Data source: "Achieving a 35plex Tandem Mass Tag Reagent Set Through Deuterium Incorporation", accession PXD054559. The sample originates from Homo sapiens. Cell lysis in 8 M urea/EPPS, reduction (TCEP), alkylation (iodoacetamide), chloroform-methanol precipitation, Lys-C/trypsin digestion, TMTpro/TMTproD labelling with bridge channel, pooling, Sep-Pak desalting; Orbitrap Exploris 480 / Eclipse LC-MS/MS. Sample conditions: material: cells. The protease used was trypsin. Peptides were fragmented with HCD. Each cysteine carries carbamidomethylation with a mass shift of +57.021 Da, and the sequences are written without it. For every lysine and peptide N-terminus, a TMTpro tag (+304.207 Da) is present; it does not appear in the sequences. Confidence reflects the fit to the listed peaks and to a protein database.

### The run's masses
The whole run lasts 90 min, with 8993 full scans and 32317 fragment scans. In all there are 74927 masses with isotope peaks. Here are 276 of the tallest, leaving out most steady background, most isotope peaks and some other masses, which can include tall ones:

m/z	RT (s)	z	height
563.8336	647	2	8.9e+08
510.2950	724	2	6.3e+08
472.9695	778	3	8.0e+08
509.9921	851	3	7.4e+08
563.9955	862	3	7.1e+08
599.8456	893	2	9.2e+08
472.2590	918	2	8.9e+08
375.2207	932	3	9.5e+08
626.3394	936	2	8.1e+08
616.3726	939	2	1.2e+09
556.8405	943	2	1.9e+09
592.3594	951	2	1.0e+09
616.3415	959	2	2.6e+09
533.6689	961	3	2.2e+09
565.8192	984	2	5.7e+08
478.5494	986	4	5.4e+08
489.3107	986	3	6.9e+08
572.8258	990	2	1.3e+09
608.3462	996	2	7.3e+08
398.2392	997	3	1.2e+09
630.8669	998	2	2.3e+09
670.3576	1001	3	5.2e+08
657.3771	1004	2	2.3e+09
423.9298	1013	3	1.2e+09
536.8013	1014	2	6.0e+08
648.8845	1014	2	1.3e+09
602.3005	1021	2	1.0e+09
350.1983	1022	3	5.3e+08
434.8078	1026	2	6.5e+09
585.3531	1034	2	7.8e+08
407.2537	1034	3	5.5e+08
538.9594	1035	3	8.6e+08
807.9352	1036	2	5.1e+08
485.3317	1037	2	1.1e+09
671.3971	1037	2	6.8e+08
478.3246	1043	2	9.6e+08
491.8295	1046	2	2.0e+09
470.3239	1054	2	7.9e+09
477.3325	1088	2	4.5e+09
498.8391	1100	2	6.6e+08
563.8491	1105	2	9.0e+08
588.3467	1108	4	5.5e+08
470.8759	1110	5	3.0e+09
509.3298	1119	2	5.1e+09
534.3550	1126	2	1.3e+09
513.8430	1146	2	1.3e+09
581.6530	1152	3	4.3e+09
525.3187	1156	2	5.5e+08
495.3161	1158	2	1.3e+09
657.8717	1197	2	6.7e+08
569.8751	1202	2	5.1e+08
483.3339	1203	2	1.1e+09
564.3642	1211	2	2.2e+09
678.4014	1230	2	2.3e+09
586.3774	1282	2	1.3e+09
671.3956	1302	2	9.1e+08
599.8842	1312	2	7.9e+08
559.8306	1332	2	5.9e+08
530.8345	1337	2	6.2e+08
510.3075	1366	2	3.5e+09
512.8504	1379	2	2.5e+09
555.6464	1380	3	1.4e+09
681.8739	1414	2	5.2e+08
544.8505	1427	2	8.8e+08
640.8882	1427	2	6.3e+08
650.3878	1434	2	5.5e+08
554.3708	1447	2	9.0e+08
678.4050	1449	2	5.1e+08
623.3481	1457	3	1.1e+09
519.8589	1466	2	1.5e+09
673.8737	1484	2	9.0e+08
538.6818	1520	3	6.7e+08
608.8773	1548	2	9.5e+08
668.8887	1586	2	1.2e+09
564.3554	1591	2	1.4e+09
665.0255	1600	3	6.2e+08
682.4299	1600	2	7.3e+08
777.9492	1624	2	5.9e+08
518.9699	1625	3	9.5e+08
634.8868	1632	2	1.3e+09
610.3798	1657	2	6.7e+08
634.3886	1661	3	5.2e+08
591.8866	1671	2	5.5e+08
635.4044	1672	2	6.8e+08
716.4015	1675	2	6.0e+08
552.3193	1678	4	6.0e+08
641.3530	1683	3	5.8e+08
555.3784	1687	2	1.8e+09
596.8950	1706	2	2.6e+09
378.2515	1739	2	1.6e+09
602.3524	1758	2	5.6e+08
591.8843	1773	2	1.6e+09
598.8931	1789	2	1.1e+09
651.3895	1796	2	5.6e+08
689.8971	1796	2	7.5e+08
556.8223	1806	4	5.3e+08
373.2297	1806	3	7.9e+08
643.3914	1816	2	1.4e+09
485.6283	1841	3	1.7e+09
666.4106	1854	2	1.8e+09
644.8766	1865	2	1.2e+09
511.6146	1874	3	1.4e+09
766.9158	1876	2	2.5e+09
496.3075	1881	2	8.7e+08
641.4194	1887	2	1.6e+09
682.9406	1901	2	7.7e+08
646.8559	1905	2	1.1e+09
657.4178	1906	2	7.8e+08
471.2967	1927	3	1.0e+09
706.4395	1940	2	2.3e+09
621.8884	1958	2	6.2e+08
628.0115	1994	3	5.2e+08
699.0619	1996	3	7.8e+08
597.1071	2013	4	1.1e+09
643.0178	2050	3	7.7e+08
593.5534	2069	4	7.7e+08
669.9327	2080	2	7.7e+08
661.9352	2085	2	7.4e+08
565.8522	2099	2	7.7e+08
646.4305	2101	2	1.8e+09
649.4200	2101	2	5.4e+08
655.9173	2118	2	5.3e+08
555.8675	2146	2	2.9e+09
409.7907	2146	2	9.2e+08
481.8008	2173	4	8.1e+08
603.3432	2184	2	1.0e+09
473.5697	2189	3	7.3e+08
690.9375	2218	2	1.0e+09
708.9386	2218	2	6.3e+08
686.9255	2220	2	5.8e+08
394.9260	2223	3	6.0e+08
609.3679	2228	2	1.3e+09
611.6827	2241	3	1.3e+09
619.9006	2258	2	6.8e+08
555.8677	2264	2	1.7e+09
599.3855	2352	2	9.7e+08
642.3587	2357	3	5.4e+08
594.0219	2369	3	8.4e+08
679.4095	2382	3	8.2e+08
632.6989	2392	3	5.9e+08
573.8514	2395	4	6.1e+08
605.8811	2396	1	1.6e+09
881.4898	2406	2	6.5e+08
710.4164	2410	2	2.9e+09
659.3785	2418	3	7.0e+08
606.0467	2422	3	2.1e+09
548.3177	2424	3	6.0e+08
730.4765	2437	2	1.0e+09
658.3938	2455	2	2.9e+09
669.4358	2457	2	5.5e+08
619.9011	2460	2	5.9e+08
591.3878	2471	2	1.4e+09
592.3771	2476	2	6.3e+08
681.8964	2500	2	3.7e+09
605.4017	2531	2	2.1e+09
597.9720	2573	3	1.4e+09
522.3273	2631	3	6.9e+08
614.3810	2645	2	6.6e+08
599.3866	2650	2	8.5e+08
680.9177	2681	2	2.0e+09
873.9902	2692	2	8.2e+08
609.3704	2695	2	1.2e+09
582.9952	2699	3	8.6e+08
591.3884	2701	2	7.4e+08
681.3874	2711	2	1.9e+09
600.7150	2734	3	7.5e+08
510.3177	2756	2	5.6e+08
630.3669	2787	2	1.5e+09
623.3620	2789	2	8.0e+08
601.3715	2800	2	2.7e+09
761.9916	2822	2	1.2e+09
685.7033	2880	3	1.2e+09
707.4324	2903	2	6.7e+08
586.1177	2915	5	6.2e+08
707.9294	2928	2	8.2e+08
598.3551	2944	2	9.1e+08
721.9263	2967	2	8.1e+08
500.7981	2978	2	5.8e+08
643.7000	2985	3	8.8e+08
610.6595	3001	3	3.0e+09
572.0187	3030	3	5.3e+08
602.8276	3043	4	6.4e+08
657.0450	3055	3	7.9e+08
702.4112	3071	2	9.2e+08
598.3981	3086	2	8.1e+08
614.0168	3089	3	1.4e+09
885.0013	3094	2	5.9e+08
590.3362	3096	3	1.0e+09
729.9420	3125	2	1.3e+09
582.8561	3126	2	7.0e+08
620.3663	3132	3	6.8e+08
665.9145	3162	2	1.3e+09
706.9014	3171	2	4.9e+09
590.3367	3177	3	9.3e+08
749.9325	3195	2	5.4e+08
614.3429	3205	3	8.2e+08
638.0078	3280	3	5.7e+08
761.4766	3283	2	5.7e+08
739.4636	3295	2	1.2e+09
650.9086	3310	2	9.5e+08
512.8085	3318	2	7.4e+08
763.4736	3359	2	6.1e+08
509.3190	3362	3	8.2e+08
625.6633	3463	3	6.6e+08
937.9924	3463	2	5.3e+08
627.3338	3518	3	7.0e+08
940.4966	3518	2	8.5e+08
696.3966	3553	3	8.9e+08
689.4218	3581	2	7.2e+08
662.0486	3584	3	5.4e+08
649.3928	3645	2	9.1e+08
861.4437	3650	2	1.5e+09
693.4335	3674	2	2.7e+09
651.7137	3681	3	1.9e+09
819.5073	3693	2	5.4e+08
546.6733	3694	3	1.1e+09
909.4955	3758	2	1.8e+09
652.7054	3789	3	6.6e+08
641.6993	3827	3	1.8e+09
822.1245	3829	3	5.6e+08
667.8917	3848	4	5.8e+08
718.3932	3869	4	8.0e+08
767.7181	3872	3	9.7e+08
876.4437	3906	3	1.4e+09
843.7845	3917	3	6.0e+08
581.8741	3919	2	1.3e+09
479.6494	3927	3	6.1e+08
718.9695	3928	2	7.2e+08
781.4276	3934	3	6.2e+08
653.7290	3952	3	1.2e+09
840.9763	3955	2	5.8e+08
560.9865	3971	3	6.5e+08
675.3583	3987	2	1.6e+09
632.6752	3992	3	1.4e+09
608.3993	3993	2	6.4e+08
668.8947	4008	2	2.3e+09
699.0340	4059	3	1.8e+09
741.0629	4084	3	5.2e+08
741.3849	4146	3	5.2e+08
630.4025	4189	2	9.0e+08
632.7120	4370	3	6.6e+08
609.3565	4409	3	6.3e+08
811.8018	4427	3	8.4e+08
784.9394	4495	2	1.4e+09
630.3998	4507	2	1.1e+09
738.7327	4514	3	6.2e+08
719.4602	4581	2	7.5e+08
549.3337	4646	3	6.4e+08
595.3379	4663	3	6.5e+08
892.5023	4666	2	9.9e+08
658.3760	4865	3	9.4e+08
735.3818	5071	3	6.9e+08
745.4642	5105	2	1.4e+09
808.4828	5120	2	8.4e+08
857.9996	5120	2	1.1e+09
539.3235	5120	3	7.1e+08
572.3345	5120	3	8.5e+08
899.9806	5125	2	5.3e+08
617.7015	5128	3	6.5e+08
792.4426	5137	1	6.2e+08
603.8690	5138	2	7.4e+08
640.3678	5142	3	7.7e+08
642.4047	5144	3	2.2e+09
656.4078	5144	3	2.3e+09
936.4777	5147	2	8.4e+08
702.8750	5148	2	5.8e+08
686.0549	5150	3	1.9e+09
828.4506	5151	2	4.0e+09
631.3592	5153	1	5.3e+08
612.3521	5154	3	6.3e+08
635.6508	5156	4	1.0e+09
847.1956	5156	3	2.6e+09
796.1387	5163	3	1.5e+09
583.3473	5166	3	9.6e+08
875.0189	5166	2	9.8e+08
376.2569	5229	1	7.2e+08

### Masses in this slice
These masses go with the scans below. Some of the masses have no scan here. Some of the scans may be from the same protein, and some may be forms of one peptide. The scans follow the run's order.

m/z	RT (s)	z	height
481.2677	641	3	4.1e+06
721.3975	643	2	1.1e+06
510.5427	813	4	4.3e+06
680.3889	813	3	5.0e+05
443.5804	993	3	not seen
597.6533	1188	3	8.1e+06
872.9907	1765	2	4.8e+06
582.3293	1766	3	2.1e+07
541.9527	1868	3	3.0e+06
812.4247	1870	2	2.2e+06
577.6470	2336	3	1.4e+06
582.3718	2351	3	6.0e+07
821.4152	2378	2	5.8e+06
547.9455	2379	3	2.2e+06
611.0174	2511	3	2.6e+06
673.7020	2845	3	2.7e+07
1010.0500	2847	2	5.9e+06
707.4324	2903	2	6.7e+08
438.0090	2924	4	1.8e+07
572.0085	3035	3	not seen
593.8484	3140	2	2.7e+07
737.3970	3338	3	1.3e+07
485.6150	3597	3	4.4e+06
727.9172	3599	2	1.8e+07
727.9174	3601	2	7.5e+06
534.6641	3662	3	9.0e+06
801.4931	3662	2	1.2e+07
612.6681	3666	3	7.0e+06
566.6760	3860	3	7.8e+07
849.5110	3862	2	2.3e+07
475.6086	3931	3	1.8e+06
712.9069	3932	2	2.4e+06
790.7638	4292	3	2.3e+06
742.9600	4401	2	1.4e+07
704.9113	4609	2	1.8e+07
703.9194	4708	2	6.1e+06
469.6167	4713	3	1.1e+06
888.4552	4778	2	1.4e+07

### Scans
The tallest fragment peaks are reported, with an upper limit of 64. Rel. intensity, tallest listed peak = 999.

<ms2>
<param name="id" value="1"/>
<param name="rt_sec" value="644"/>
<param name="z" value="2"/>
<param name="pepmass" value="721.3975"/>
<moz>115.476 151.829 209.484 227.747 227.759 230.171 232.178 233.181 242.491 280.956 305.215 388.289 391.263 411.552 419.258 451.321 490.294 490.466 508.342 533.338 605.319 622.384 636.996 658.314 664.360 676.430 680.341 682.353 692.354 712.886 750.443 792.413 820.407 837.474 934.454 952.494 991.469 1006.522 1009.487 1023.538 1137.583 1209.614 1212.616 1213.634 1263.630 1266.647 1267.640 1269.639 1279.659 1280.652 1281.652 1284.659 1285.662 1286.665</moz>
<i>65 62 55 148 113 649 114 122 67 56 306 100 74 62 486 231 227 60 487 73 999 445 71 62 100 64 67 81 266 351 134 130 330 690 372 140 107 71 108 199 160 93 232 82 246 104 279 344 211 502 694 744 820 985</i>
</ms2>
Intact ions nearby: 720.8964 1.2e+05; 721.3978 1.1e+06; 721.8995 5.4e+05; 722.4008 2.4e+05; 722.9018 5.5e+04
ID: NADSQNGK 99%
Source protein: UDP-N-acetylhexosamine pyrophosphorylase (UAP1, Q16222)
Fragment annotation: 451.32: y1 | 508.34: y2 | 622.38: y3 | 750.44: y4 | 837.47: y5 | 952.49: y6 | 1023.54: y7 | 419.26: b1 | 490.29: b2 | 605.32: b3 | 692.35: b4 | 820.41: b5 | 934.45: b6 | 991.47: b7 | 391.26: a1 | 664.36: a4 | 792.41: a5 | 712.89: prec-NH3^2 | 305.22: cleaved tag

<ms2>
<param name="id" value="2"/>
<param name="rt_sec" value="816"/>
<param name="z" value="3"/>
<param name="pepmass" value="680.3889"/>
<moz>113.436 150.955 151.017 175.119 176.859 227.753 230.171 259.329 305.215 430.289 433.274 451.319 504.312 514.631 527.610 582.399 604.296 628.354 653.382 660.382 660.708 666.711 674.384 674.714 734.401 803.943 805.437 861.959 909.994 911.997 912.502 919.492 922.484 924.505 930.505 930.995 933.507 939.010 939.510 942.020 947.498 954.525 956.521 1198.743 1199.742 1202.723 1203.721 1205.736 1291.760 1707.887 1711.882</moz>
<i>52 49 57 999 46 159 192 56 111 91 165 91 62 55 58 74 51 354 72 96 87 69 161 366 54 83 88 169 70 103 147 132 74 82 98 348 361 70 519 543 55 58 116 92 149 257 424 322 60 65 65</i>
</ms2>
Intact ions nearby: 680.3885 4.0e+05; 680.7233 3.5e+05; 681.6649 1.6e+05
ID: QATENAKEEVRR 99%
Source protein: Elongation factor 1-gamma (EEF1G, P26641)
Fragment annotation: 175.12: y1 | 430.29: y3 | 653.38: y8^2 | 803.94: y11^2 | 433.27: b1 | 504.31: b2 | 734.40: b4 | 805.44: b9^2 | 924.51: b11-NH3^2 | 674.38: prec-H2O^3 | 674.71: prec-NH3^3 | 305.22: cleaved tag

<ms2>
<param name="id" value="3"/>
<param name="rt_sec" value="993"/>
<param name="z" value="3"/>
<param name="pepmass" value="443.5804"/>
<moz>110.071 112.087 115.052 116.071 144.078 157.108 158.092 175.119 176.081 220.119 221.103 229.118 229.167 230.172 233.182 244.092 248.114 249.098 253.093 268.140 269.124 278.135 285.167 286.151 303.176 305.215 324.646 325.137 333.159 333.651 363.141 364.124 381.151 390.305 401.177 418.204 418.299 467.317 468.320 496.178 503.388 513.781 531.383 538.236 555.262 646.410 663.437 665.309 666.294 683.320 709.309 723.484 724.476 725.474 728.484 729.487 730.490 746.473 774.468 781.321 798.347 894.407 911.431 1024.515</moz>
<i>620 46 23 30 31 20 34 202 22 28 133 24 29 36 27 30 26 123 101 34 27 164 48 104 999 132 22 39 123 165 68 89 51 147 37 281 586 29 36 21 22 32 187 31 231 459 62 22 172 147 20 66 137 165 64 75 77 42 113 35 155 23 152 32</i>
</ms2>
ID: LLDQHDQR 99%
Source protein: Transcription initiation factor IIE subunit beta (GTF2E2, P29084)
Fragment annotation: 175.12: y1 | 303.18: y2 | 418.20: y3 | 555.26: y4 | 278.14: y4^2 | 683.32: y5 | 798.35: y6 | 911.43: y7 | 418.30: b1 | 531.38: b2 | 646.41: b3 | 774.47: b4 | 513.78: b6^2 | 157.11: y1-H2O | 158.09: y1-NH3 | 285.17: y2-H2O | 286.15: y2-NH3 | 401.18: y3-NH3 | 538.24: y4-NH3 | 665.31: y5-H2O | 666.29: y5-NH3 | 333.16: y5-H2O^2 | 333.65: y5-NH3^2 | 781.32: y6-NH3 | 894.41: y7-NH3 | 390.31: a1 | 503.39: a2 | 746.47: a4 | 229.12: int LD | 244.09: int DQ | 253.09: int HD | 381.15: int DQH | 496.18: int DQHD | 110.07: immonium H | 112.09: immonium R-NH3 | 305.22: cleaved tag

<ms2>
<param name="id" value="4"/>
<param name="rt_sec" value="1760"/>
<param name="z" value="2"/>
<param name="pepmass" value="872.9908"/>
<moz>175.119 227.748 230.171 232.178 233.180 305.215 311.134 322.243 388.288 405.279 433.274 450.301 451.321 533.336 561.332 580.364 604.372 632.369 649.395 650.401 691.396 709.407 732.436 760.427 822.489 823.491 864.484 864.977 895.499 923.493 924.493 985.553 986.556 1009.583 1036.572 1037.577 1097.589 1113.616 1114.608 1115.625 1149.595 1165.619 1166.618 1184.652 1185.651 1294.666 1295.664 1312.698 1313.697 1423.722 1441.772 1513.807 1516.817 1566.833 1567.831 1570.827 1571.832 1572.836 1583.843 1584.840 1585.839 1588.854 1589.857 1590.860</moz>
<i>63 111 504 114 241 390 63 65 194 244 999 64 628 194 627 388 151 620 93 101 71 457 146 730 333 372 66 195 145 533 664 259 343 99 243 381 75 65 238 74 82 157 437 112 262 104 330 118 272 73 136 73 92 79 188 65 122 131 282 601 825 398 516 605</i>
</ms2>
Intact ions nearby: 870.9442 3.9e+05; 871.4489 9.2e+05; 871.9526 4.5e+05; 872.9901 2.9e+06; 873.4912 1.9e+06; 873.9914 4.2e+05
ID: QQAQYLEEK 99%
Source protein: A-kinase anchor protein 13 (AKAP13, Q12802)
Fragment annotation: 451.32: y1 | 580.36: y2 | 709.41: y3 | 822.49: y4 | 985.55: y5 | 1113.62: y6 | 1184.65: y7 | 1312.70: y8 | 433.27: b1 | 561.33: b2 | 632.37: b3 | 760.43: b4 | 923.49: b5 | 1036.57: b6 | 1165.62: b7 | 1294.67: b8 | 691.40: y3-H2O | 405.28: a1 | 533.34: a2 | 604.37: a3 | 732.44: a4 | 895.50: a5 | 864.48: prec-NH3^2 | 305.22: cleaved tag

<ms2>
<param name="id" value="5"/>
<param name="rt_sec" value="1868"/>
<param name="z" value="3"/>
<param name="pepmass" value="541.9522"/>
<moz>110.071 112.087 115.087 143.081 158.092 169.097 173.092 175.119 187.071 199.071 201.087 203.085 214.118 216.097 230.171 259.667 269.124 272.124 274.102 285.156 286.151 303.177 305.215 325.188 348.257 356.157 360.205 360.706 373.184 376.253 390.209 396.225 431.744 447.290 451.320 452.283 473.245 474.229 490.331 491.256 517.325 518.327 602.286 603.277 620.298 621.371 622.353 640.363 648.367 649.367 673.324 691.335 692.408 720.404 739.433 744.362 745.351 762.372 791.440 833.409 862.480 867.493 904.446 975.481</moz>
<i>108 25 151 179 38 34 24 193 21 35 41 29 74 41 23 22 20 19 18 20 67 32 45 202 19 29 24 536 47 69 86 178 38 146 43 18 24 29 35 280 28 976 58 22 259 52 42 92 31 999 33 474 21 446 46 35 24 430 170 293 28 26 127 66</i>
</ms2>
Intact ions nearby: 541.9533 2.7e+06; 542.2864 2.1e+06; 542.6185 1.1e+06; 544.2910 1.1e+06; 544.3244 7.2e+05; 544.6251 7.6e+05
ID: AAAMAAAAAETSQR 99%
Source protein: NEDD4 family-interacting protein 2 (NDFIP2, Q9NV92)
Fragment annotation: 175.12: y1 | 303.18: y2 | 390.21: y3 | 491.26: y4 | 620.30: y5 | 691.34: y6 | 762.37: y7 | 833.41: y8 | 904.45: y9 | 975.48: y10 | 376.25: b1 | 447.29: b2 | 518.33: b3 | 649.37: b4 | 720.40: b5 | 791.44: b6 | 862.48: b7 | 158.09: y1-NH3 | 286.15: y2-NH3 | 373.18: y3-NH3 | 473.25: y4-H2O | 474.23: y4-NH3 | 602.29: y5-H2O | 603.28: y5-NH3 | 673.32: y6-H2O | 744.36: y7-H2O | 745.35: y7-NH3 | 348.26: a1 | 490.33: a3 | 621.37: a4 | 692.41: a5 | 115.09: int AA-CO | 143.08: int AA | 173.09: int AE-CO | 201.09: int AE | 203.09: int AM | 214.12: int AAA | 216.10: int SQ | 272.12: int AAE | 285.16: int AAAA | 112.09: immonium R-NH3 | 305.22: cleaved tag

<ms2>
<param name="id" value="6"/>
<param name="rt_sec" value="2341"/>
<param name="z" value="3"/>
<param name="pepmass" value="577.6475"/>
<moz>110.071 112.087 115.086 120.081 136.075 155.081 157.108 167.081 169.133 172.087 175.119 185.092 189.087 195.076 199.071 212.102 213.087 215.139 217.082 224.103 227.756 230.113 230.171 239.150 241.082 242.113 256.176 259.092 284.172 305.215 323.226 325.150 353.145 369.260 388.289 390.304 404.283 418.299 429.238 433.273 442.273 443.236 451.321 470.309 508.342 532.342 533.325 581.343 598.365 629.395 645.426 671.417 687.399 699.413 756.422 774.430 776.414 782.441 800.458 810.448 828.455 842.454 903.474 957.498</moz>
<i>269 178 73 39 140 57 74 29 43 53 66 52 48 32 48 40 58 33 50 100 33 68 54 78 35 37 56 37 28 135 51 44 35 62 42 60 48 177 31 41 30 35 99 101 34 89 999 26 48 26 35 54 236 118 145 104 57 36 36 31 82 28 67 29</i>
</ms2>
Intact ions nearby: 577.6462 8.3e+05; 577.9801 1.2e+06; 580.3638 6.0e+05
ID: no confident match

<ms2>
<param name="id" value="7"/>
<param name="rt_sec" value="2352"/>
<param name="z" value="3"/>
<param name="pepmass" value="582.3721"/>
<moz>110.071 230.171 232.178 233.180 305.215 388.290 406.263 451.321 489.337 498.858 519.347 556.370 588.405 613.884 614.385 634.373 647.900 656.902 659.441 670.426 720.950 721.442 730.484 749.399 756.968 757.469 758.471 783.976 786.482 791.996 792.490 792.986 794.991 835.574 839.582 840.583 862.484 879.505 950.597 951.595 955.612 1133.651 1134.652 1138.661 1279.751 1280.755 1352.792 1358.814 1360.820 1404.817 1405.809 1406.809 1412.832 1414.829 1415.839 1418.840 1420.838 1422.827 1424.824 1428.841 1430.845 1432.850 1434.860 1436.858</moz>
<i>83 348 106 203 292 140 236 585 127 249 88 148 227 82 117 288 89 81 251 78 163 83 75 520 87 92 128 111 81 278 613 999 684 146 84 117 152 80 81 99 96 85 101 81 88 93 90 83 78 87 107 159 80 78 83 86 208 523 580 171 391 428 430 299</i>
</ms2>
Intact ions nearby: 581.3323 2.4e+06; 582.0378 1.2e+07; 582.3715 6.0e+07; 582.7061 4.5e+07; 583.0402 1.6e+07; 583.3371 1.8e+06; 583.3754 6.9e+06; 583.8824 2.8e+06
ID: TIDDLKK 99%
Source protein: Unconventional prefoldin RPB5 interactor 1 (URI1, O94763)
Fragment annotation: 451.32: y1 | 498.86: y3^2 | 556.37: y4^2 | 613.88: y5^2 | 670.43: y6^2 | 406.26: b1 | 519.35: b2 | 634.37: b3 | 749.40: b4 | 862.48: b5 | 647.90: b6^2 | 305.22: cleaved tag | 614.39: y5^2 isotope

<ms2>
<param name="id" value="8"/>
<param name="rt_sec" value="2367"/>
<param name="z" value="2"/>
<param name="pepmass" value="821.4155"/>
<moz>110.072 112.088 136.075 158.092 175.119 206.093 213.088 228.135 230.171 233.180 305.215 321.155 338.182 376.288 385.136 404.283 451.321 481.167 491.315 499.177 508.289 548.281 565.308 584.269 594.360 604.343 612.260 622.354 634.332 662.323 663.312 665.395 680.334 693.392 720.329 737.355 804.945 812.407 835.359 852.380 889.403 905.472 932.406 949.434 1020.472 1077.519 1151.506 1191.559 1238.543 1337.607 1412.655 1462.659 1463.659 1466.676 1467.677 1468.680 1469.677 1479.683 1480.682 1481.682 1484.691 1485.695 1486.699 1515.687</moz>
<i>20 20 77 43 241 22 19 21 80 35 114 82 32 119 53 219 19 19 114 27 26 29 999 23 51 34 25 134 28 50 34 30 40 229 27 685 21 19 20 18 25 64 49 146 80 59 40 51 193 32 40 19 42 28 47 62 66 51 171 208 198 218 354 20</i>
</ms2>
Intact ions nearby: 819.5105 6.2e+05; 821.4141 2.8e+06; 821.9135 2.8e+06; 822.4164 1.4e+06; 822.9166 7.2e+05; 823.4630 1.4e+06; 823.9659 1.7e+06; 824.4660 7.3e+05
ID: VSMAPDGN[Deamidated]GGLYR 99%
Source protein: UDP-N-acetylhexosamine pyrophosphorylase (UAP1, Q16222)
Fragment annotation: 175.12: y1 | 338.18: y2 | 508.29: y4 | 565.31: y5 | 680.33: y6 | 737.36: y7 | 852.38: y8 | 949.43: y9 | 1020.47: y10 | 1151.51: y11 | 1238.54: y12 | 404.28: b1 | 491.32: b2 | 622.35: b3 | 693.39: b4 | 905.47: b6 | 1077.52: b8 | 1191.56: b10 | 158.09: y1-NH3 | 321.16: y2-NH3 | 548.28: y5-NH3 | 663.31: y6-NH3 | 720.33: y7-NH3 | 835.36: y8-NH3 | 932.41: y9-NH3 | 604.34: b3-H2O | 376.29: a1 | 594.36: a3 | 665.40: a4 | 812.41: prec-H2O^2 | 213.09: int PD | 228.14: int GGL | 385.14: int PDGN[Deamidated] | 499.18: int PDGN[Deamidated]GG | 112.09: immonium R-NH3 | 136.08: immonium Y | 305.22: cleaved tag

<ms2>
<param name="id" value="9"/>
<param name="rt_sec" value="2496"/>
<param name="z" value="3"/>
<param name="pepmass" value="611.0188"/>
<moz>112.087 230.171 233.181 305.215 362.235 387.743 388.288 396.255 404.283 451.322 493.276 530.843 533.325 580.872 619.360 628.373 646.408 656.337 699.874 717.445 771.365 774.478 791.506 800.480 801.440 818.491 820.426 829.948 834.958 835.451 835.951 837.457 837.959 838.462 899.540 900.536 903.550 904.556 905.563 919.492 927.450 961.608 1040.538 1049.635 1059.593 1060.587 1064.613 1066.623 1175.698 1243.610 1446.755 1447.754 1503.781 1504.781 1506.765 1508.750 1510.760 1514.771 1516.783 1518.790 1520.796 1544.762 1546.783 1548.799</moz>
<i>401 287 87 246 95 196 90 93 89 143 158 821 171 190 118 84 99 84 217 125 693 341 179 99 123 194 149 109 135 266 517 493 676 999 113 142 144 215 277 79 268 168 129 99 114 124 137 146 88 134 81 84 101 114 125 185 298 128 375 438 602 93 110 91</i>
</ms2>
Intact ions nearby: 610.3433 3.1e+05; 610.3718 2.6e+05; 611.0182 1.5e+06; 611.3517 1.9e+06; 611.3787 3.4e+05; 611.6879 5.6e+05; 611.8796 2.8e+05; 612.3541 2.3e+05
ID: GMYDVGLPSRK 99%
Source protein: UDP-N-acetylhexosamine pyrophosphorylase (UAP1, Q16222)
Fragment annotation: 451.32: y1 | 791.51: y4 | 396.26: y4^2 | 961.61: y6 | 530.84: y7^2 | 1175.70: y8 | 362.24: b1 | 493.28: b2 | 656.34: b3 | 771.37: b4 | 927.45: b6 | 1040.54: b7 | 774.48: y4-NH3 | 387.74: y4-NH3^2 | 112.09: immonium R-NH3 | 305.22: cleaved tag

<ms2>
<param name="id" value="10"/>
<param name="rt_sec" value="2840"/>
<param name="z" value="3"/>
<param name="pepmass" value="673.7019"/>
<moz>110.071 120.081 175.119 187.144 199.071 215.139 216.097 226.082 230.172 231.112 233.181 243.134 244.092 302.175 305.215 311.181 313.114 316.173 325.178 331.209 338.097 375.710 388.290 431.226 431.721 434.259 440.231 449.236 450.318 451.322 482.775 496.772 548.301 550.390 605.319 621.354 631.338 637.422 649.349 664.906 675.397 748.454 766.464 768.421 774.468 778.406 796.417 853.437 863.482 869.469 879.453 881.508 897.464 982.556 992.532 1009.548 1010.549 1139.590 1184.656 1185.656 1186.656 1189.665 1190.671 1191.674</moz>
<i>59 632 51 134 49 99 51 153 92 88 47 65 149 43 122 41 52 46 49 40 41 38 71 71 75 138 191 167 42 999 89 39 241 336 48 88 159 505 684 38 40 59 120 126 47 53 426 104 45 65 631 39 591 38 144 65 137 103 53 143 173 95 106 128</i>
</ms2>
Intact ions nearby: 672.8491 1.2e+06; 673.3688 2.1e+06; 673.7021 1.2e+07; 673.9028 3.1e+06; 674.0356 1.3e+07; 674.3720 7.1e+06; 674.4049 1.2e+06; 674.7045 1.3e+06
ID: ENTFTIENESVK 99%
Source protein: Elongator complex protein 2 (ELP2, Q6IA86)
Fragment annotation: 451.32: y1 | 550.39: y2 | 637.42: y3 | 766.46: y4 | 1009.55: y6 | 434.26: b1 | 548.30: b2 | 649.35: b3 | 796.42: b4 | 897.46: b5 | 1010.55: b6 | 1139.59: b7 | 748.45: y4-H2O | 863.48: y5-NH3 | 631.34: b3-H2O | 778.41: b4-H2O | 879.45: b5-H2O | 992.53: b6-H2O | 621.35: a3 | 768.42: a4 | 869.47: a5 | 982.56: a6 | 187.14: int TI-CO | 215.14: int TI | 216.10: int NT | 226.08: int EN-H2O | 243.13: int IE | 244.09: int EN | 120.08: immonium F | 305.22: cleaved tag

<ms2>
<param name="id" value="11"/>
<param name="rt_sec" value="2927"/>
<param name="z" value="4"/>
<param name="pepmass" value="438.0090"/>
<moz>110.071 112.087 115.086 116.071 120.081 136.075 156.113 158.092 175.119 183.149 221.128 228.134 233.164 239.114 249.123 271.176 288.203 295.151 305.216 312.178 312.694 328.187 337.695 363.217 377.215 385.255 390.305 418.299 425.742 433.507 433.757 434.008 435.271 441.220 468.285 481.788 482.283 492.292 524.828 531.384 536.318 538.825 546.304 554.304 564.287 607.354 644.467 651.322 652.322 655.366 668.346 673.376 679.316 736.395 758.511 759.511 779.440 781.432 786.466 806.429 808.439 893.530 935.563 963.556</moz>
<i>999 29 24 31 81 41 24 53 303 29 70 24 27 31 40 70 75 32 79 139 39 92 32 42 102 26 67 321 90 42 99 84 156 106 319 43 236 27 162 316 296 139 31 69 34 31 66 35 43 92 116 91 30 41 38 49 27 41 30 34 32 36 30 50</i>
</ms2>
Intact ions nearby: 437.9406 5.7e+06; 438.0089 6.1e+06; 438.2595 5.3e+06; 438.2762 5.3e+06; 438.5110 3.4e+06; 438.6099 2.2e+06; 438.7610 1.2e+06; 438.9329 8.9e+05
ID: YREPLIHTFLR 99%
Source protein: Transport and Golgi organization protein 6 homolog (TANGO6, Q9C0B7)
Fragment annotation: 175.12: y1 | 288.20: y2 | 435.27: y3 | 536.32: y4 | 673.38: y5 | 786.47: y6 | 312.69: b2^2 | 377.22: b3^2 | 425.74: b4^2 | 963.56: b5 | 482.28: b5^2 | 538.83: b6^2 | 607.35: b7^2 | 158.09: y1-NH3 | 271.18: y2-NH3 | 655.37: y5-H2O | 328.19: y5-H2O^2 | 736.40: b3-NH3 | 779.44: b10-NH3^2 | 935.56: a5 | 433.51: prec-H2O^4 | 433.76: prec-NH3^4 | 221.13: int TF-CO | 239.11: int HT | 249.12: int TF | 110.07: immonium H | 112.09: immonium R-NH3 | 120.08: immonium F | 136.08: immonium Y | 305.22: cleaved tag | 434.01: prec-NH3^4 isotope
Apparently also in the isolation window: ILLNIEHR, charge 3, m/z 437.94; its peaks: 312.18: y2 | 441.22: y3 | 531.38: b2 | 554.30: y4 | 644.47: b3 | 668.35: y5 | 758.51: b4 | 781.43: y6

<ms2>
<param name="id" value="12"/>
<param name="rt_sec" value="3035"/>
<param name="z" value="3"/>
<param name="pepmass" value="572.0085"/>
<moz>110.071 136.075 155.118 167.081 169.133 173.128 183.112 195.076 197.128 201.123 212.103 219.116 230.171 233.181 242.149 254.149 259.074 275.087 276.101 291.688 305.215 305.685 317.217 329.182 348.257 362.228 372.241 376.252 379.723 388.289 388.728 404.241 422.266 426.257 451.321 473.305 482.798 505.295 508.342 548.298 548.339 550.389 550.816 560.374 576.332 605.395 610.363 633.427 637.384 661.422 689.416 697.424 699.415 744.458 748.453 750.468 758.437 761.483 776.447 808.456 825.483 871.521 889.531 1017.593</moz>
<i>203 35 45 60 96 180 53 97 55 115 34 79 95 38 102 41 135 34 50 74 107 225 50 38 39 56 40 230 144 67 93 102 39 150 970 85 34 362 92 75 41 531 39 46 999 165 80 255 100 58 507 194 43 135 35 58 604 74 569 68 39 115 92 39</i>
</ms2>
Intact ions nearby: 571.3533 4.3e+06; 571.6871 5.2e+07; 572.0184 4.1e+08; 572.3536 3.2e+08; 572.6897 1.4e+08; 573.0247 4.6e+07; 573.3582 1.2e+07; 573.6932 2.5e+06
ID: AEAISLQM[Oxidation]VK 99%
Source protein: TBC1 domain family member 15 (TBC1D15, Q8TC07)
Fragment annotation: 451.32: y1 | 550.39: y2 | 697.42: y3 | 825.48: y4 | 376.25: b1 | 505.30: b2 | 576.33: b3 | 689.42: b4 | 776.45: b5 | 889.53: b6 | 1017.59: b7 | 633.43: y3-CH4SO | 761.48: y4-CH4SO | 808.46: y4-NH3 | 758.44: b5-H2O | 871.52: b6-H2O | 348.26: a1 | 548.34: a3 | 661.42: a4 | 748.45: a5 | 173.13: int IS-CO | 183.11: int IS-H2O | 201.12: int IS | 242.15: int LQ | 276.10: int QM[Oxidation] | 329.18: int SLQ | 305.22: cleaved tag

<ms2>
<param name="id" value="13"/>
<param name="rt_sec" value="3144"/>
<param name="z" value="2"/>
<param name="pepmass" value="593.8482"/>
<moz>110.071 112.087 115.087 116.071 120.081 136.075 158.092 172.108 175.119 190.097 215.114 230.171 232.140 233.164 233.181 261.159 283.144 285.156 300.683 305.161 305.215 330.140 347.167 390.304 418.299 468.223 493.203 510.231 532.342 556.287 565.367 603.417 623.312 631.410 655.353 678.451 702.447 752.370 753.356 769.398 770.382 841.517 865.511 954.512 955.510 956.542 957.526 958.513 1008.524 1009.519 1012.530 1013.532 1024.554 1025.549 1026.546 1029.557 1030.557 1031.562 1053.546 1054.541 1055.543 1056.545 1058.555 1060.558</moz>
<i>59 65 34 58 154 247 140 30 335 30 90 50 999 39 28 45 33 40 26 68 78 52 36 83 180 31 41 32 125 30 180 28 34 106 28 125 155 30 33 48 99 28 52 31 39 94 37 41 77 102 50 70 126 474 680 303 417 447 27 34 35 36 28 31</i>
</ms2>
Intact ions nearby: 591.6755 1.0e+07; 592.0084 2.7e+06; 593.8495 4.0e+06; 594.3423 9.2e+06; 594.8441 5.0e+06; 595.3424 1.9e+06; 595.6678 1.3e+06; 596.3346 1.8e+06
ID: LNVAYFR 99%
Source protein: Transformation/transcription domain-associated protein (TRRAP, Q9Y4A5)
Fragment annotation: 175.12: y1 | 556.29: y4 | 655.35: y5 | 769.40: y6 | 418.30: b1 | 532.34: b2 | 631.41: b3 | 702.45: b4 | 865.51: b5 | 158.09: y1-NH3 | 305.16: y2-NH3 | 468.22: y3-NH3 | 752.37: y6-NH3 | 390.30: a1 | 603.42: a3 | 285.16: int NVA | 112.09: immonium R-NH3 | 120.08: immonium F | 136.08: immonium Y | 305.22: cleaved tag

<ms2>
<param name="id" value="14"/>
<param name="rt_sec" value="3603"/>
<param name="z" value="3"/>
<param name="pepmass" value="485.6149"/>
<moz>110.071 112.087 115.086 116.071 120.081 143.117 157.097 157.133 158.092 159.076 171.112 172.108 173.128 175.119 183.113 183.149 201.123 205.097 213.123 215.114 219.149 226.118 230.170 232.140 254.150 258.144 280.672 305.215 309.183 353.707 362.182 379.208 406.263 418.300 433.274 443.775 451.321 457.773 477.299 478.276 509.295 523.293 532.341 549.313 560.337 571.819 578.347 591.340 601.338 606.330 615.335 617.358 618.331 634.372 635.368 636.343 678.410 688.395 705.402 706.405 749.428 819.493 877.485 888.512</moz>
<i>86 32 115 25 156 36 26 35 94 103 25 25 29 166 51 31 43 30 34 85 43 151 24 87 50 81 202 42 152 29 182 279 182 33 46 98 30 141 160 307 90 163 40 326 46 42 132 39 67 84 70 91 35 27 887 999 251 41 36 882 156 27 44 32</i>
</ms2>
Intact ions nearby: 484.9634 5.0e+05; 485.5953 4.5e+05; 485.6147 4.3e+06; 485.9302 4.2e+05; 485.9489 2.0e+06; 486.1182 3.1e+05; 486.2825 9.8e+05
ID: TATGAISAVFGR 99%
Source protein: Transformation/transcription domain-associated protein (TRRAP, Q9Y4A5)
Fragment annotation: 175.12: y1 | 232.14: y2 | 379.21: y3 | 478.28: y4 | 549.31: y5 | 636.34: y6 | 749.43: y7 | 877.49: y9 | 406.26: b1 | 477.30: b2 | 578.35: b3 | 635.37: b4 | 706.41: b5 | 819.49: b6 | 158.09: y1-NH3 | 215.11: y2-NH3 | 362.18: y3-NH3 | 618.33: y6-H2O | 560.34: b3-H2O | 617.36: b4-H2O | 688.40: b5-H2O | 888.51: b7-H2O | 678.41: a5 | 143.12: int AV-CO | 159.08: int TG | 171.11: int AV | 173.13: int IS-CO | 183.11: int IS-H2O | 201.12: int IS | 205.10: int FG | 258.14: int SAV | 112.09: immonium R-NH3 | 120.08: immonium F | 305.22: cleaved tag

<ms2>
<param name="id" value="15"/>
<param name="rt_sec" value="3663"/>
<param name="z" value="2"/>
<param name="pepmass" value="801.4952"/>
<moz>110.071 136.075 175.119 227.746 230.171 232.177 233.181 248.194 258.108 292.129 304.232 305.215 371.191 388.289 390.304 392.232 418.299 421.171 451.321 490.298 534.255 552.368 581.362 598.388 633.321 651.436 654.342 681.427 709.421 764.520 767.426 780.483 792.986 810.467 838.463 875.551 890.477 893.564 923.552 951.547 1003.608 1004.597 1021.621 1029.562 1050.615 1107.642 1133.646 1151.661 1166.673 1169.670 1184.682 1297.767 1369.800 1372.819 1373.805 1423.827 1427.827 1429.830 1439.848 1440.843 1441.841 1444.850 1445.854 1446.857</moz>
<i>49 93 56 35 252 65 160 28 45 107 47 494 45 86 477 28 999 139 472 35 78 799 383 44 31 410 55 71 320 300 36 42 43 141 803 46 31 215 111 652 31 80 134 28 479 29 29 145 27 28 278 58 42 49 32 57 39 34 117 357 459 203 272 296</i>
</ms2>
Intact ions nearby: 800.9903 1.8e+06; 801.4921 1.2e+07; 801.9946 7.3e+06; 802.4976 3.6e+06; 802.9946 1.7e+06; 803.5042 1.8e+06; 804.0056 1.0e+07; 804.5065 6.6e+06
ID: IYQELVTK 99%
Source protein: Transformation/transcription domain-associated protein (TRRAP, Q9Y4A5)
Fragment annotation: 451.32: y1 | 552.37: y2 | 651.44: y3 | 764.52: y4 | 893.56: y5 | 1021.62: y6 | 1184.68: y7 | 418.30: b1 | 581.36: b2 | 709.42: b3 | 838.46: b4 | 951.55: b5 | 1050.62: b6 | 1151.66: b7 | 875.55: y5-H2O | 1003.61: y6-H2O | 1004.60: y6-NH3 | 1166.67: y7-H2O | 1133.65: b7-H2O | 390.30: a1 | 681.43: a3 | 810.47: a4 | 923.55: a5 | 792.99: prec-NH3^2 | 258.11: int QE | 292.13: int YQ | 371.19: int QEL | 421.17: int YQE | 534.26: int YQEL | 136.08: immonium Y | 305.22: cleaved tag

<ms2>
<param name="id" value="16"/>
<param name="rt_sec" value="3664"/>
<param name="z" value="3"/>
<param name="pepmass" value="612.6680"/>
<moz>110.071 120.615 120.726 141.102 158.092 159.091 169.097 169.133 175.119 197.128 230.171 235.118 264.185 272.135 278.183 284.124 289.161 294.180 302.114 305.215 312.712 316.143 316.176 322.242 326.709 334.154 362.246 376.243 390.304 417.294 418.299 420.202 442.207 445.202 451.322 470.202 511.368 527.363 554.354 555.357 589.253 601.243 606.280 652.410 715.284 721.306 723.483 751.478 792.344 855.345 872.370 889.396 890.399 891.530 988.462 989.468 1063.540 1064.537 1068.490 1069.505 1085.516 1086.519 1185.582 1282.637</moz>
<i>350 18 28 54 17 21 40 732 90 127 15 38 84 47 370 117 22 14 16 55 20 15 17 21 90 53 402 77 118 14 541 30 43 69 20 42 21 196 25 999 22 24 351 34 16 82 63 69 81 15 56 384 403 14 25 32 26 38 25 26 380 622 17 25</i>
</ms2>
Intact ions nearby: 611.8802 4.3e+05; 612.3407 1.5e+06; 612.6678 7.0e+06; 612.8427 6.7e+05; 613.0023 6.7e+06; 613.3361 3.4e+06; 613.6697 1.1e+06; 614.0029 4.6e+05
ID: LHPVPVPADWMNR 99%
Source protein: Neurogenic locus notch homolog protein 2 (NOTCH2, Q04721)
Fragment annotation: 175.12: y1 | 289.16: y2 | 420.20: y3 | 606.28: y4 | 721.31: y5 | 792.34: y6 | 889.40: y7 | 445.20: y7^2 | 988.46: y8 | 1085.52: y9 | 418.30: b1 | 555.36: b2 | 278.18: b2^2 | 652.41: b3 | 326.71: b3^2 | 751.48: b4 | 376.24: b4^2 | 158.09: y1-NH3 | 272.14: y2-NH3 | 589.25: y4-NH3 | 872.37: y7-NH3 | 1068.49: y9-NH3 | 390.30: a1 | 527.36: a2 | 723.48: a4 | 141.10: int PA-CO | 169.10: int PA | 169.13: int PV-CO | 197.13: int PV | 235.12: int HP | 284.12: int PAD | 294.18: int PVP | 302.11: int DW | 470.20: int PADW | 601.24: int PADWM | 715.28: int PADWMN | 110.07: immonium H | 159.09: immonium W | 305.22: cleaved tag | 890.40: y7 isotope

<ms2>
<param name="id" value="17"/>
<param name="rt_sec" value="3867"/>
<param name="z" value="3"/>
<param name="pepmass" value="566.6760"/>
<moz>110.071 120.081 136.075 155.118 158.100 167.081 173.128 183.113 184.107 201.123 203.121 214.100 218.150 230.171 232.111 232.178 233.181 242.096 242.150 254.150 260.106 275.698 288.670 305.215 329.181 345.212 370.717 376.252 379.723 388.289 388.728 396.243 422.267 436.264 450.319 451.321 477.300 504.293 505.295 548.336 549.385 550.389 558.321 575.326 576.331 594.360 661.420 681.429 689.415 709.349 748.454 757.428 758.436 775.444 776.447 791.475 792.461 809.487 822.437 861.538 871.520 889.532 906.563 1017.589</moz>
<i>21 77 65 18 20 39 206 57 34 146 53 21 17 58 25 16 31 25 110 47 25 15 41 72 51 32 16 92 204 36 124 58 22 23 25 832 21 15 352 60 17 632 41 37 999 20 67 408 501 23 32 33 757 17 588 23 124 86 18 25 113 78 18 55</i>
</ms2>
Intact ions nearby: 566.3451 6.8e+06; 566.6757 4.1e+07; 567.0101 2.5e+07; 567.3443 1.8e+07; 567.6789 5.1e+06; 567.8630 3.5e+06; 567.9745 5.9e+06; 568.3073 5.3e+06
Against scan 12, the neutral mass is about 16.00 Da lighter. The peaks in common include that scan's b2, b3, b4, b5, b6, b7, y1 and y2. Moved by the same mass: scan 12's y3 to 681.43, y4 to 809.49.
ID: AEAISLQMVK 99%
Source protein: TBC1 domain family member 15 (TBC1D15, Q8TC07)
Fragment annotation: 451.32: y1 | 550.39: y2 | 275.70: y2^2 | 681.43: y3 | 809.49: y4 | 376.25: b1 | 505.30: b2 | 576.33: b3 | 689.42: b4 | 776.45: b5 | 889.53: b6 | 1017.59: b7 | 791.48: y4-H2O | 792.46: y4-NH3 | 558.32: b3-H2O | 758.44: b5-H2O | 871.52: b6-H2O | 477.30: a2 | 548.34: a3 | 661.42: a4 | 748.45: a5 | 861.54: a6 | 173.13: int IS-CO | 183.11: int IS-H2O | 201.12: int IS | 232.11: int QM-CO | 242.15: int LQ | 260.11: int QM | 329.18: int SLQ | 305.22: cleaved tag

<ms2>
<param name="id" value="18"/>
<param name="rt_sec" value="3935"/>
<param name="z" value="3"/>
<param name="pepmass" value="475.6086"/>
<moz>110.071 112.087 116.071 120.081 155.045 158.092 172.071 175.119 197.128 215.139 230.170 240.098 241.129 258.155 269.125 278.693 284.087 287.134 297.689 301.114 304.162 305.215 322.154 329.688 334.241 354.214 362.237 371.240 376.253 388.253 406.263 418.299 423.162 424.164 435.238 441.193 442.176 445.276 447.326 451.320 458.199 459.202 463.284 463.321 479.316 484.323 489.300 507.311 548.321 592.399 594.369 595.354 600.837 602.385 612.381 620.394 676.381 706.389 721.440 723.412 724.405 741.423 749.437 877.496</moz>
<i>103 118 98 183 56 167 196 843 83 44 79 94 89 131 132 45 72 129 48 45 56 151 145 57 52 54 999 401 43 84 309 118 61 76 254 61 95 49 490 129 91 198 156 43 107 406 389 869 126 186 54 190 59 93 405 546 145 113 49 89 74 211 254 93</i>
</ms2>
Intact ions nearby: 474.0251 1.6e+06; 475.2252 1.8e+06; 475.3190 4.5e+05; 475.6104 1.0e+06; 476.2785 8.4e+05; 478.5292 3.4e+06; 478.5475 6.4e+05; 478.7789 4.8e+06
ID: TTLEQLLM[Oxidation]R 99%
Source protein: Transformation/transcription domain-associated protein (TRRAP, Q9Y4A5)
Fragment annotation: 175.12: y1 | 322.15: y2 | 435.24: y3 | 548.32: y4 | 676.38: y5 | 406.26: b1 | 507.31: b2 | 620.39: b3 | 749.44: b4 | 877.50: b5 | 158.09: y1-NH3 | 258.16: y2-CH4SO | 371.24: y3-CH4SO | 484.32: y4-CH4SO | 612.38: y5-CH4SO | 741.42: y6-CH4SO | 489.30: b2-H2O | 602.39: b3-H2O | 479.32: a2 | 592.40: a3 | 721.44: a4 | 112.09: immonium R-NH3 | 305.22: cleaved tag

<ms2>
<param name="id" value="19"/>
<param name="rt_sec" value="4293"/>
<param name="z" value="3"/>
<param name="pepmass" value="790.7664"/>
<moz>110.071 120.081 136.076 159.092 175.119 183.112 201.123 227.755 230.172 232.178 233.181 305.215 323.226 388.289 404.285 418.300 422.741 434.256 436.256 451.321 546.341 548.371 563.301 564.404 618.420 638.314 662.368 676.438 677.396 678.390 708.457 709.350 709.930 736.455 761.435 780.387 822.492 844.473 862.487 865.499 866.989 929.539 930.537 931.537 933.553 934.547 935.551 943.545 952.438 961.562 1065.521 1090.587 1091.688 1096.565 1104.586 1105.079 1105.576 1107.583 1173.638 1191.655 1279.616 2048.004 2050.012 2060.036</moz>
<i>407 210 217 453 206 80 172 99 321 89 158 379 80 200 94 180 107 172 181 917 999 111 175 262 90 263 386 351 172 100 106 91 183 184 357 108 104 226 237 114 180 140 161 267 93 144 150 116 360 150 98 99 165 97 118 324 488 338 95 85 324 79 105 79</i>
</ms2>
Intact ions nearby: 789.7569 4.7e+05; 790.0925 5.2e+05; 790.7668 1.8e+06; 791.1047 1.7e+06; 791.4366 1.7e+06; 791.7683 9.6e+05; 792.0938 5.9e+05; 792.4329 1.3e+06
ID: MSDAAGDIVDIREEIK 99%
Source protein: Unconventional prefoldin RPB5 interactor 1 (URI1, O94763)
Fragment annotation: 451.32: y1 | 564.40: y2 | 822.49: y4 | 546.34: y6^2 | 709.93: y9^2 | 866.99: y13^2 | 436.26: b1 | 638.31: b3 | 709.35: b4 | 780.39: b5 | 952.44: b7 | 1065.52: b8 | 1279.62: b10 | 961.56: y5-NH3 | 305.22: cleaved tag

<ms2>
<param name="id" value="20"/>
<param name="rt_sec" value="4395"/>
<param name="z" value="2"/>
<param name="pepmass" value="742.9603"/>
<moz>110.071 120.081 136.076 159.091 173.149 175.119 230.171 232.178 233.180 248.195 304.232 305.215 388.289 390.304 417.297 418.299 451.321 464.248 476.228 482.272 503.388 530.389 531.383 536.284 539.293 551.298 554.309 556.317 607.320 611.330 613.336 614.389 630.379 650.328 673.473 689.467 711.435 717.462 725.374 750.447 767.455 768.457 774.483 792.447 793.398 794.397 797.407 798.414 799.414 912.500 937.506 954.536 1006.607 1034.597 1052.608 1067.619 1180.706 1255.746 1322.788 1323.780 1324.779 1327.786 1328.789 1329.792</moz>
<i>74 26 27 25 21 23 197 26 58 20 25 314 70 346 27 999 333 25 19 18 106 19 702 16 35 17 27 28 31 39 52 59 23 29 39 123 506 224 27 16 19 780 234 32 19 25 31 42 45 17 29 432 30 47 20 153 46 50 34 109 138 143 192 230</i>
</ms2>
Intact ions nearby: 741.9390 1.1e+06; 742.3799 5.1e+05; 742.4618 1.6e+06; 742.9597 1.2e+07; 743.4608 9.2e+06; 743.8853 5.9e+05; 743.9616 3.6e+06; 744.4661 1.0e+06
ID: LIWGPYK 99%
Source protein: Protein transport protein Sec31A (SEC31A, O94979)
Fragment annotation: 451.32: y1 | 614.39: y2 | 711.44: y3 | 768.46: y4 | 954.54: y5 | 1067.62: y6 | 418.30: b1 | 531.38: b2 | 717.46: b3 | 774.48: b4 | 1034.60: b6 | 750.45: y4-H2O | 937.51: y5-NH3 | 390.30: a1 | 503.39: a2 | 689.47: a3 | 1006.61: a6 | 136.08: immonium Y | 159.09: immonium W | 305.22: cleaved tag

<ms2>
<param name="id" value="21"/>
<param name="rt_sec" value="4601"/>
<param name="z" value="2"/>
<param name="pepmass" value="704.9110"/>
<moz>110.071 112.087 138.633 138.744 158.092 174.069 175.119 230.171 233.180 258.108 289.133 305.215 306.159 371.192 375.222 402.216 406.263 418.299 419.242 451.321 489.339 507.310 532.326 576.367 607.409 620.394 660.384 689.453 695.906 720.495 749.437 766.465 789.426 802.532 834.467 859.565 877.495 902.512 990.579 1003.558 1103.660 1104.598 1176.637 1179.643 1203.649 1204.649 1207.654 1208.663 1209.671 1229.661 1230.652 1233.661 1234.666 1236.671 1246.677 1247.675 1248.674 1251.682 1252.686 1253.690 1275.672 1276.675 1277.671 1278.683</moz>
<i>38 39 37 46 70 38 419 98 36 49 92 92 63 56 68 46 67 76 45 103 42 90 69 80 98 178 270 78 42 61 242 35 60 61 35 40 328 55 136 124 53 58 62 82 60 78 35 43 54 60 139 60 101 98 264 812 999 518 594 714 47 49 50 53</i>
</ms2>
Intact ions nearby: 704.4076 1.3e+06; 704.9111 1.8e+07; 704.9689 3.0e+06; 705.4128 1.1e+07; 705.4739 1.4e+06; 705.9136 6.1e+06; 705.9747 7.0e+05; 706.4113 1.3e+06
Compared with scan 18, this peptide measures about 16.00 Da lighter. Recurring here: that scan's b1, b2, b3, b4, b5 and y1. Shifted by that mass: scan 18's y2 to 306.16, y3 to 419.24, y4 to 532.33, y5 to 660.38.
ID: TTLEQLLMR 99%
Source protein: Transformation/transcription domain-associated protein (TRRAP, Q9Y4A5)
Fragment annotation: 175.12: y1 | 306.16: y2 | 419.24: y3 | 532.33: y4 | 660.38: y5 | 789.43: y6 | 902.51: y7 | 1003.56: y8 | 406.26: b1 | 507.31: b2 | 620.39: b3 | 749.44: b4 | 877.50: b5 | 990.58: b6 | 1103.66: b7 | 158.09: y1-NH3 | 289.13: y2-NH3 | 402.22: y3-NH3 | 695.91: prec-H2O^2 | 371.19: int LEQ | 112.09: immonium R-NH3 | 305.22: cleaved tag

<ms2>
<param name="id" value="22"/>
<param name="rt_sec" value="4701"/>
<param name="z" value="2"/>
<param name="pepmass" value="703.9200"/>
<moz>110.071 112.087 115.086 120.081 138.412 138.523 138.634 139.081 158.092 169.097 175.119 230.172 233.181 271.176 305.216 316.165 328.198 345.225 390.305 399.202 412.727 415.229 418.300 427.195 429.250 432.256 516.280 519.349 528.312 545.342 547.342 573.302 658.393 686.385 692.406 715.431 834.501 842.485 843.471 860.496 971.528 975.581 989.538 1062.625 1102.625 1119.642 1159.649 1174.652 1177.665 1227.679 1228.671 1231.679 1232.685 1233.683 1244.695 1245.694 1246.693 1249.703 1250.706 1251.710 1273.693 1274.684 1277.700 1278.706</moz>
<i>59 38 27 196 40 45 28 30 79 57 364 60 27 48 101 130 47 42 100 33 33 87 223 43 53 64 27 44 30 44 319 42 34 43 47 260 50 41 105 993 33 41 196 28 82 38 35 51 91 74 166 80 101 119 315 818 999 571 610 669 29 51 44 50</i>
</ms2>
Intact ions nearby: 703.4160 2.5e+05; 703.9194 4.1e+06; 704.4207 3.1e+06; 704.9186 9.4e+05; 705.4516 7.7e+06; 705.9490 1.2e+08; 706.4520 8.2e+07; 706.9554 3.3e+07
ID: LEPAFLSGLR 99%
Source protein: Transformation/transcription domain-associated protein (TRRAP, Q9Y4A5)
Fragment annotation: 175.12: y1 | 345.23: y3 | 432.26: y4 | 545.34: y5 | 692.41: y6 | 860.50: y8 | 989.54: y9 | 418.30: b1 | 547.34: b2 | 715.43: b4 | 975.58: b6 | 1062.63: b7 | 1119.64: b8 | 158.09: y1-NH3 | 271.18: y2-NH3 | 328.20: y3-NH3 | 415.23: y4-NH3 | 528.31: y5-NH3 | 842.49: y8-H2O | 843.47: y8-NH3 | 971.53: y9-H2O | 390.31: a1 | 519.35: a2 | 316.17: int PAF | 429.25: int PAFL | 516.28: int PAFLS | 573.30: int PAFLSG | 112.09: immonium R-NH3 | 120.08: immonium F | 305.22: cleaved tag

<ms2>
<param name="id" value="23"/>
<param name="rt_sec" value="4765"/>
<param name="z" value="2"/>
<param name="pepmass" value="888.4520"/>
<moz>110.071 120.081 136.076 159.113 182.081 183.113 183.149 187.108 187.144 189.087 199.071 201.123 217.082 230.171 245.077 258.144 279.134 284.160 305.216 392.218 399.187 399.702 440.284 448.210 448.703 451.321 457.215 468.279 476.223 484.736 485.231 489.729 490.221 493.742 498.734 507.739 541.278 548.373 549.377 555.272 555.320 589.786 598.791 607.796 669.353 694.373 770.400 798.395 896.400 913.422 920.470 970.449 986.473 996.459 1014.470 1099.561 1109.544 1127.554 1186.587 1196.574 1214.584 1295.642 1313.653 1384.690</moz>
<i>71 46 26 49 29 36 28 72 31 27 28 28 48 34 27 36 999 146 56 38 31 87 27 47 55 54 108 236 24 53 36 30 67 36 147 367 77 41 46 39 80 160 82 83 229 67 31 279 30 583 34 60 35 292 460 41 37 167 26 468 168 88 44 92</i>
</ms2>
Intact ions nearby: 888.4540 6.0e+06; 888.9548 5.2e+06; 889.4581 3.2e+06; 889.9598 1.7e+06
ID: YSNEDTLSVALPY 99%
Source protein: Elongation factor 1-gamma (EEF1G, P26641)
Fragment annotation: 182.08: y1 | 279.13: y2 | 392.22: y3 | 468.28: b1 | 669.35: b3 | 798.40: b4 | 913.42: b5 | 1014.47: b6 | 1127.55: b7 | 1214.58: b8 | 1313.65: b9 | 1384.69: b10 | 896.40: b5-NH3 | 996.46: b6-H2O | 1109.54: b7-H2O | 1196.57: b8-H2O | 1295.64: b9-H2O | 440.28: a1 | 770.40: a4 | 986.47: a6 | 1099.56: a7 | 1186.59: a8 | 159.11: int SV-CO | 183.11: int LS-H2O | 187.11: int SV | 189.09: int DT-CO | 199.07: int DT-H2O | 201.12: int LS | 217.08: int DT | 245.08: int ED | 258.14: int SVA | 136.08: immonium Y | 305.22: cleaved tag

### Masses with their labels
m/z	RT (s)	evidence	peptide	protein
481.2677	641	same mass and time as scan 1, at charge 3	NADSQNGK	UAP1
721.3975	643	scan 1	NADSQNGK	UAP1
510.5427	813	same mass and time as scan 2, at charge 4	QATENAKEEVRR	EEF1G
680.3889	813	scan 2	QATENAKEEVRR	EEF1G
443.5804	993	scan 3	LLDQHDQR	GTF2E2
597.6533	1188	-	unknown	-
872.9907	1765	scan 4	QQAQYLEEK	AKAP13
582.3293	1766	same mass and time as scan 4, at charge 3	QQAQYLEEK	AKAP13
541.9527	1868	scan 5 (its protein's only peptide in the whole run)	AAAMAAAAAETSQR	NDFIP2 (rests on one peptide)
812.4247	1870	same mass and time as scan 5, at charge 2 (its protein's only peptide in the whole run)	AAAMAAAAAETSQR	NDFIP2 (rests on one peptide)
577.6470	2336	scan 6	unknown	-
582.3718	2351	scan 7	TIDDLKK	URI1
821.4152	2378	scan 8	VSMAPDGN[Deamidated]GGLYR	UAP1
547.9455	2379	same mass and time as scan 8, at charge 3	VSMAPDGN[Deamidated]GGLYR	UAP1
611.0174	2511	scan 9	GMYDVGLPSRK	UAP1
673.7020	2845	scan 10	ENTFTIENESVK	ELP2
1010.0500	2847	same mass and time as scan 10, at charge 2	ENTFTIENESVK	ELP2
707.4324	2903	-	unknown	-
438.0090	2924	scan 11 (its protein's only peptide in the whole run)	YREPLIHTFLR	TANGO6 (rests on one peptide)
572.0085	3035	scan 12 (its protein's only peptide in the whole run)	AEAISLQM[Oxidation]VK	TBC1D15 (rests on one peptide)
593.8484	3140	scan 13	LNVAYFR	TRRAP
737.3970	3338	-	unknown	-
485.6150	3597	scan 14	TATGAISAVFGR	TRRAP
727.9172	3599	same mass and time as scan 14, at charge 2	TATGAISAVFGR	TRRAP
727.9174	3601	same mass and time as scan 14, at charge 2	TATGAISAVFGR	TRRAP
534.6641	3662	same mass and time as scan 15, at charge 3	IYQELVTK	TRRAP
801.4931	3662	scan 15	IYQELVTK	TRRAP
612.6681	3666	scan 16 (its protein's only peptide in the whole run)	LHPVPVPADWMNR	NOTCH2 (rests on one peptide)
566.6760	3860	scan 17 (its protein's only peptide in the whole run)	AEAISLQMVK	TBC1D15 (rests on one peptide)
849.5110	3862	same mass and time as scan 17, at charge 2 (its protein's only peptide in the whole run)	AEAISLQMVK	TBC1D15 (rests on one peptide)
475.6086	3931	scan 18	TTLEQLLM[Oxidation]R	TRRAP
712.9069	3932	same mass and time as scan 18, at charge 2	TTLEQLLM[Oxidation]R	TRRAP
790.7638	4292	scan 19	MSDAAGDIVDIREEIK	URI1
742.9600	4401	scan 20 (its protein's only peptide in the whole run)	LIWGPYK	SEC31A (rests on one peptide)
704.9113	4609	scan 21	TTLEQLLMR	TRRAP
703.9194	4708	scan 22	LEPAFLSGLR	TRRAP
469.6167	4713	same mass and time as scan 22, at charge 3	LEPAFLSGLR	TRRAP
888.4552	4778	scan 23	YSNEDTLSVALPY	EEF1G

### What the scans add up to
- Scans 1, 8 and 9: 3 peptides of UDP-N-acetylhexosamine pyrophosphorylase (UAP1, Q16222). These scans cover residues 123-133, 216-228 and 408-415 of its 522 residues.
- Scans 2 and 23: 2 peptides of Elongation factor 1-gamma (EEF1G, P26641). These scans cover residues 126-137 and 297-309 of its 437 residues.
- Scans 7 and 19: 2 peptides of Unconventional prefoldin RPB5 interactor 1 (URI1, O94763). These scans cover residues 127-133 and 151-166 of its 535 residues.
- Scans 13, 14, 15, 18, 21 and 22: 5 peptides of Transformation/transcription domain-associated protein (TRRAP, Q9Y4A5). These scans cover residues 297-304, 1208-1216, 2063-2074, 2439-2448 and 3705-3711 of its 3859 residues.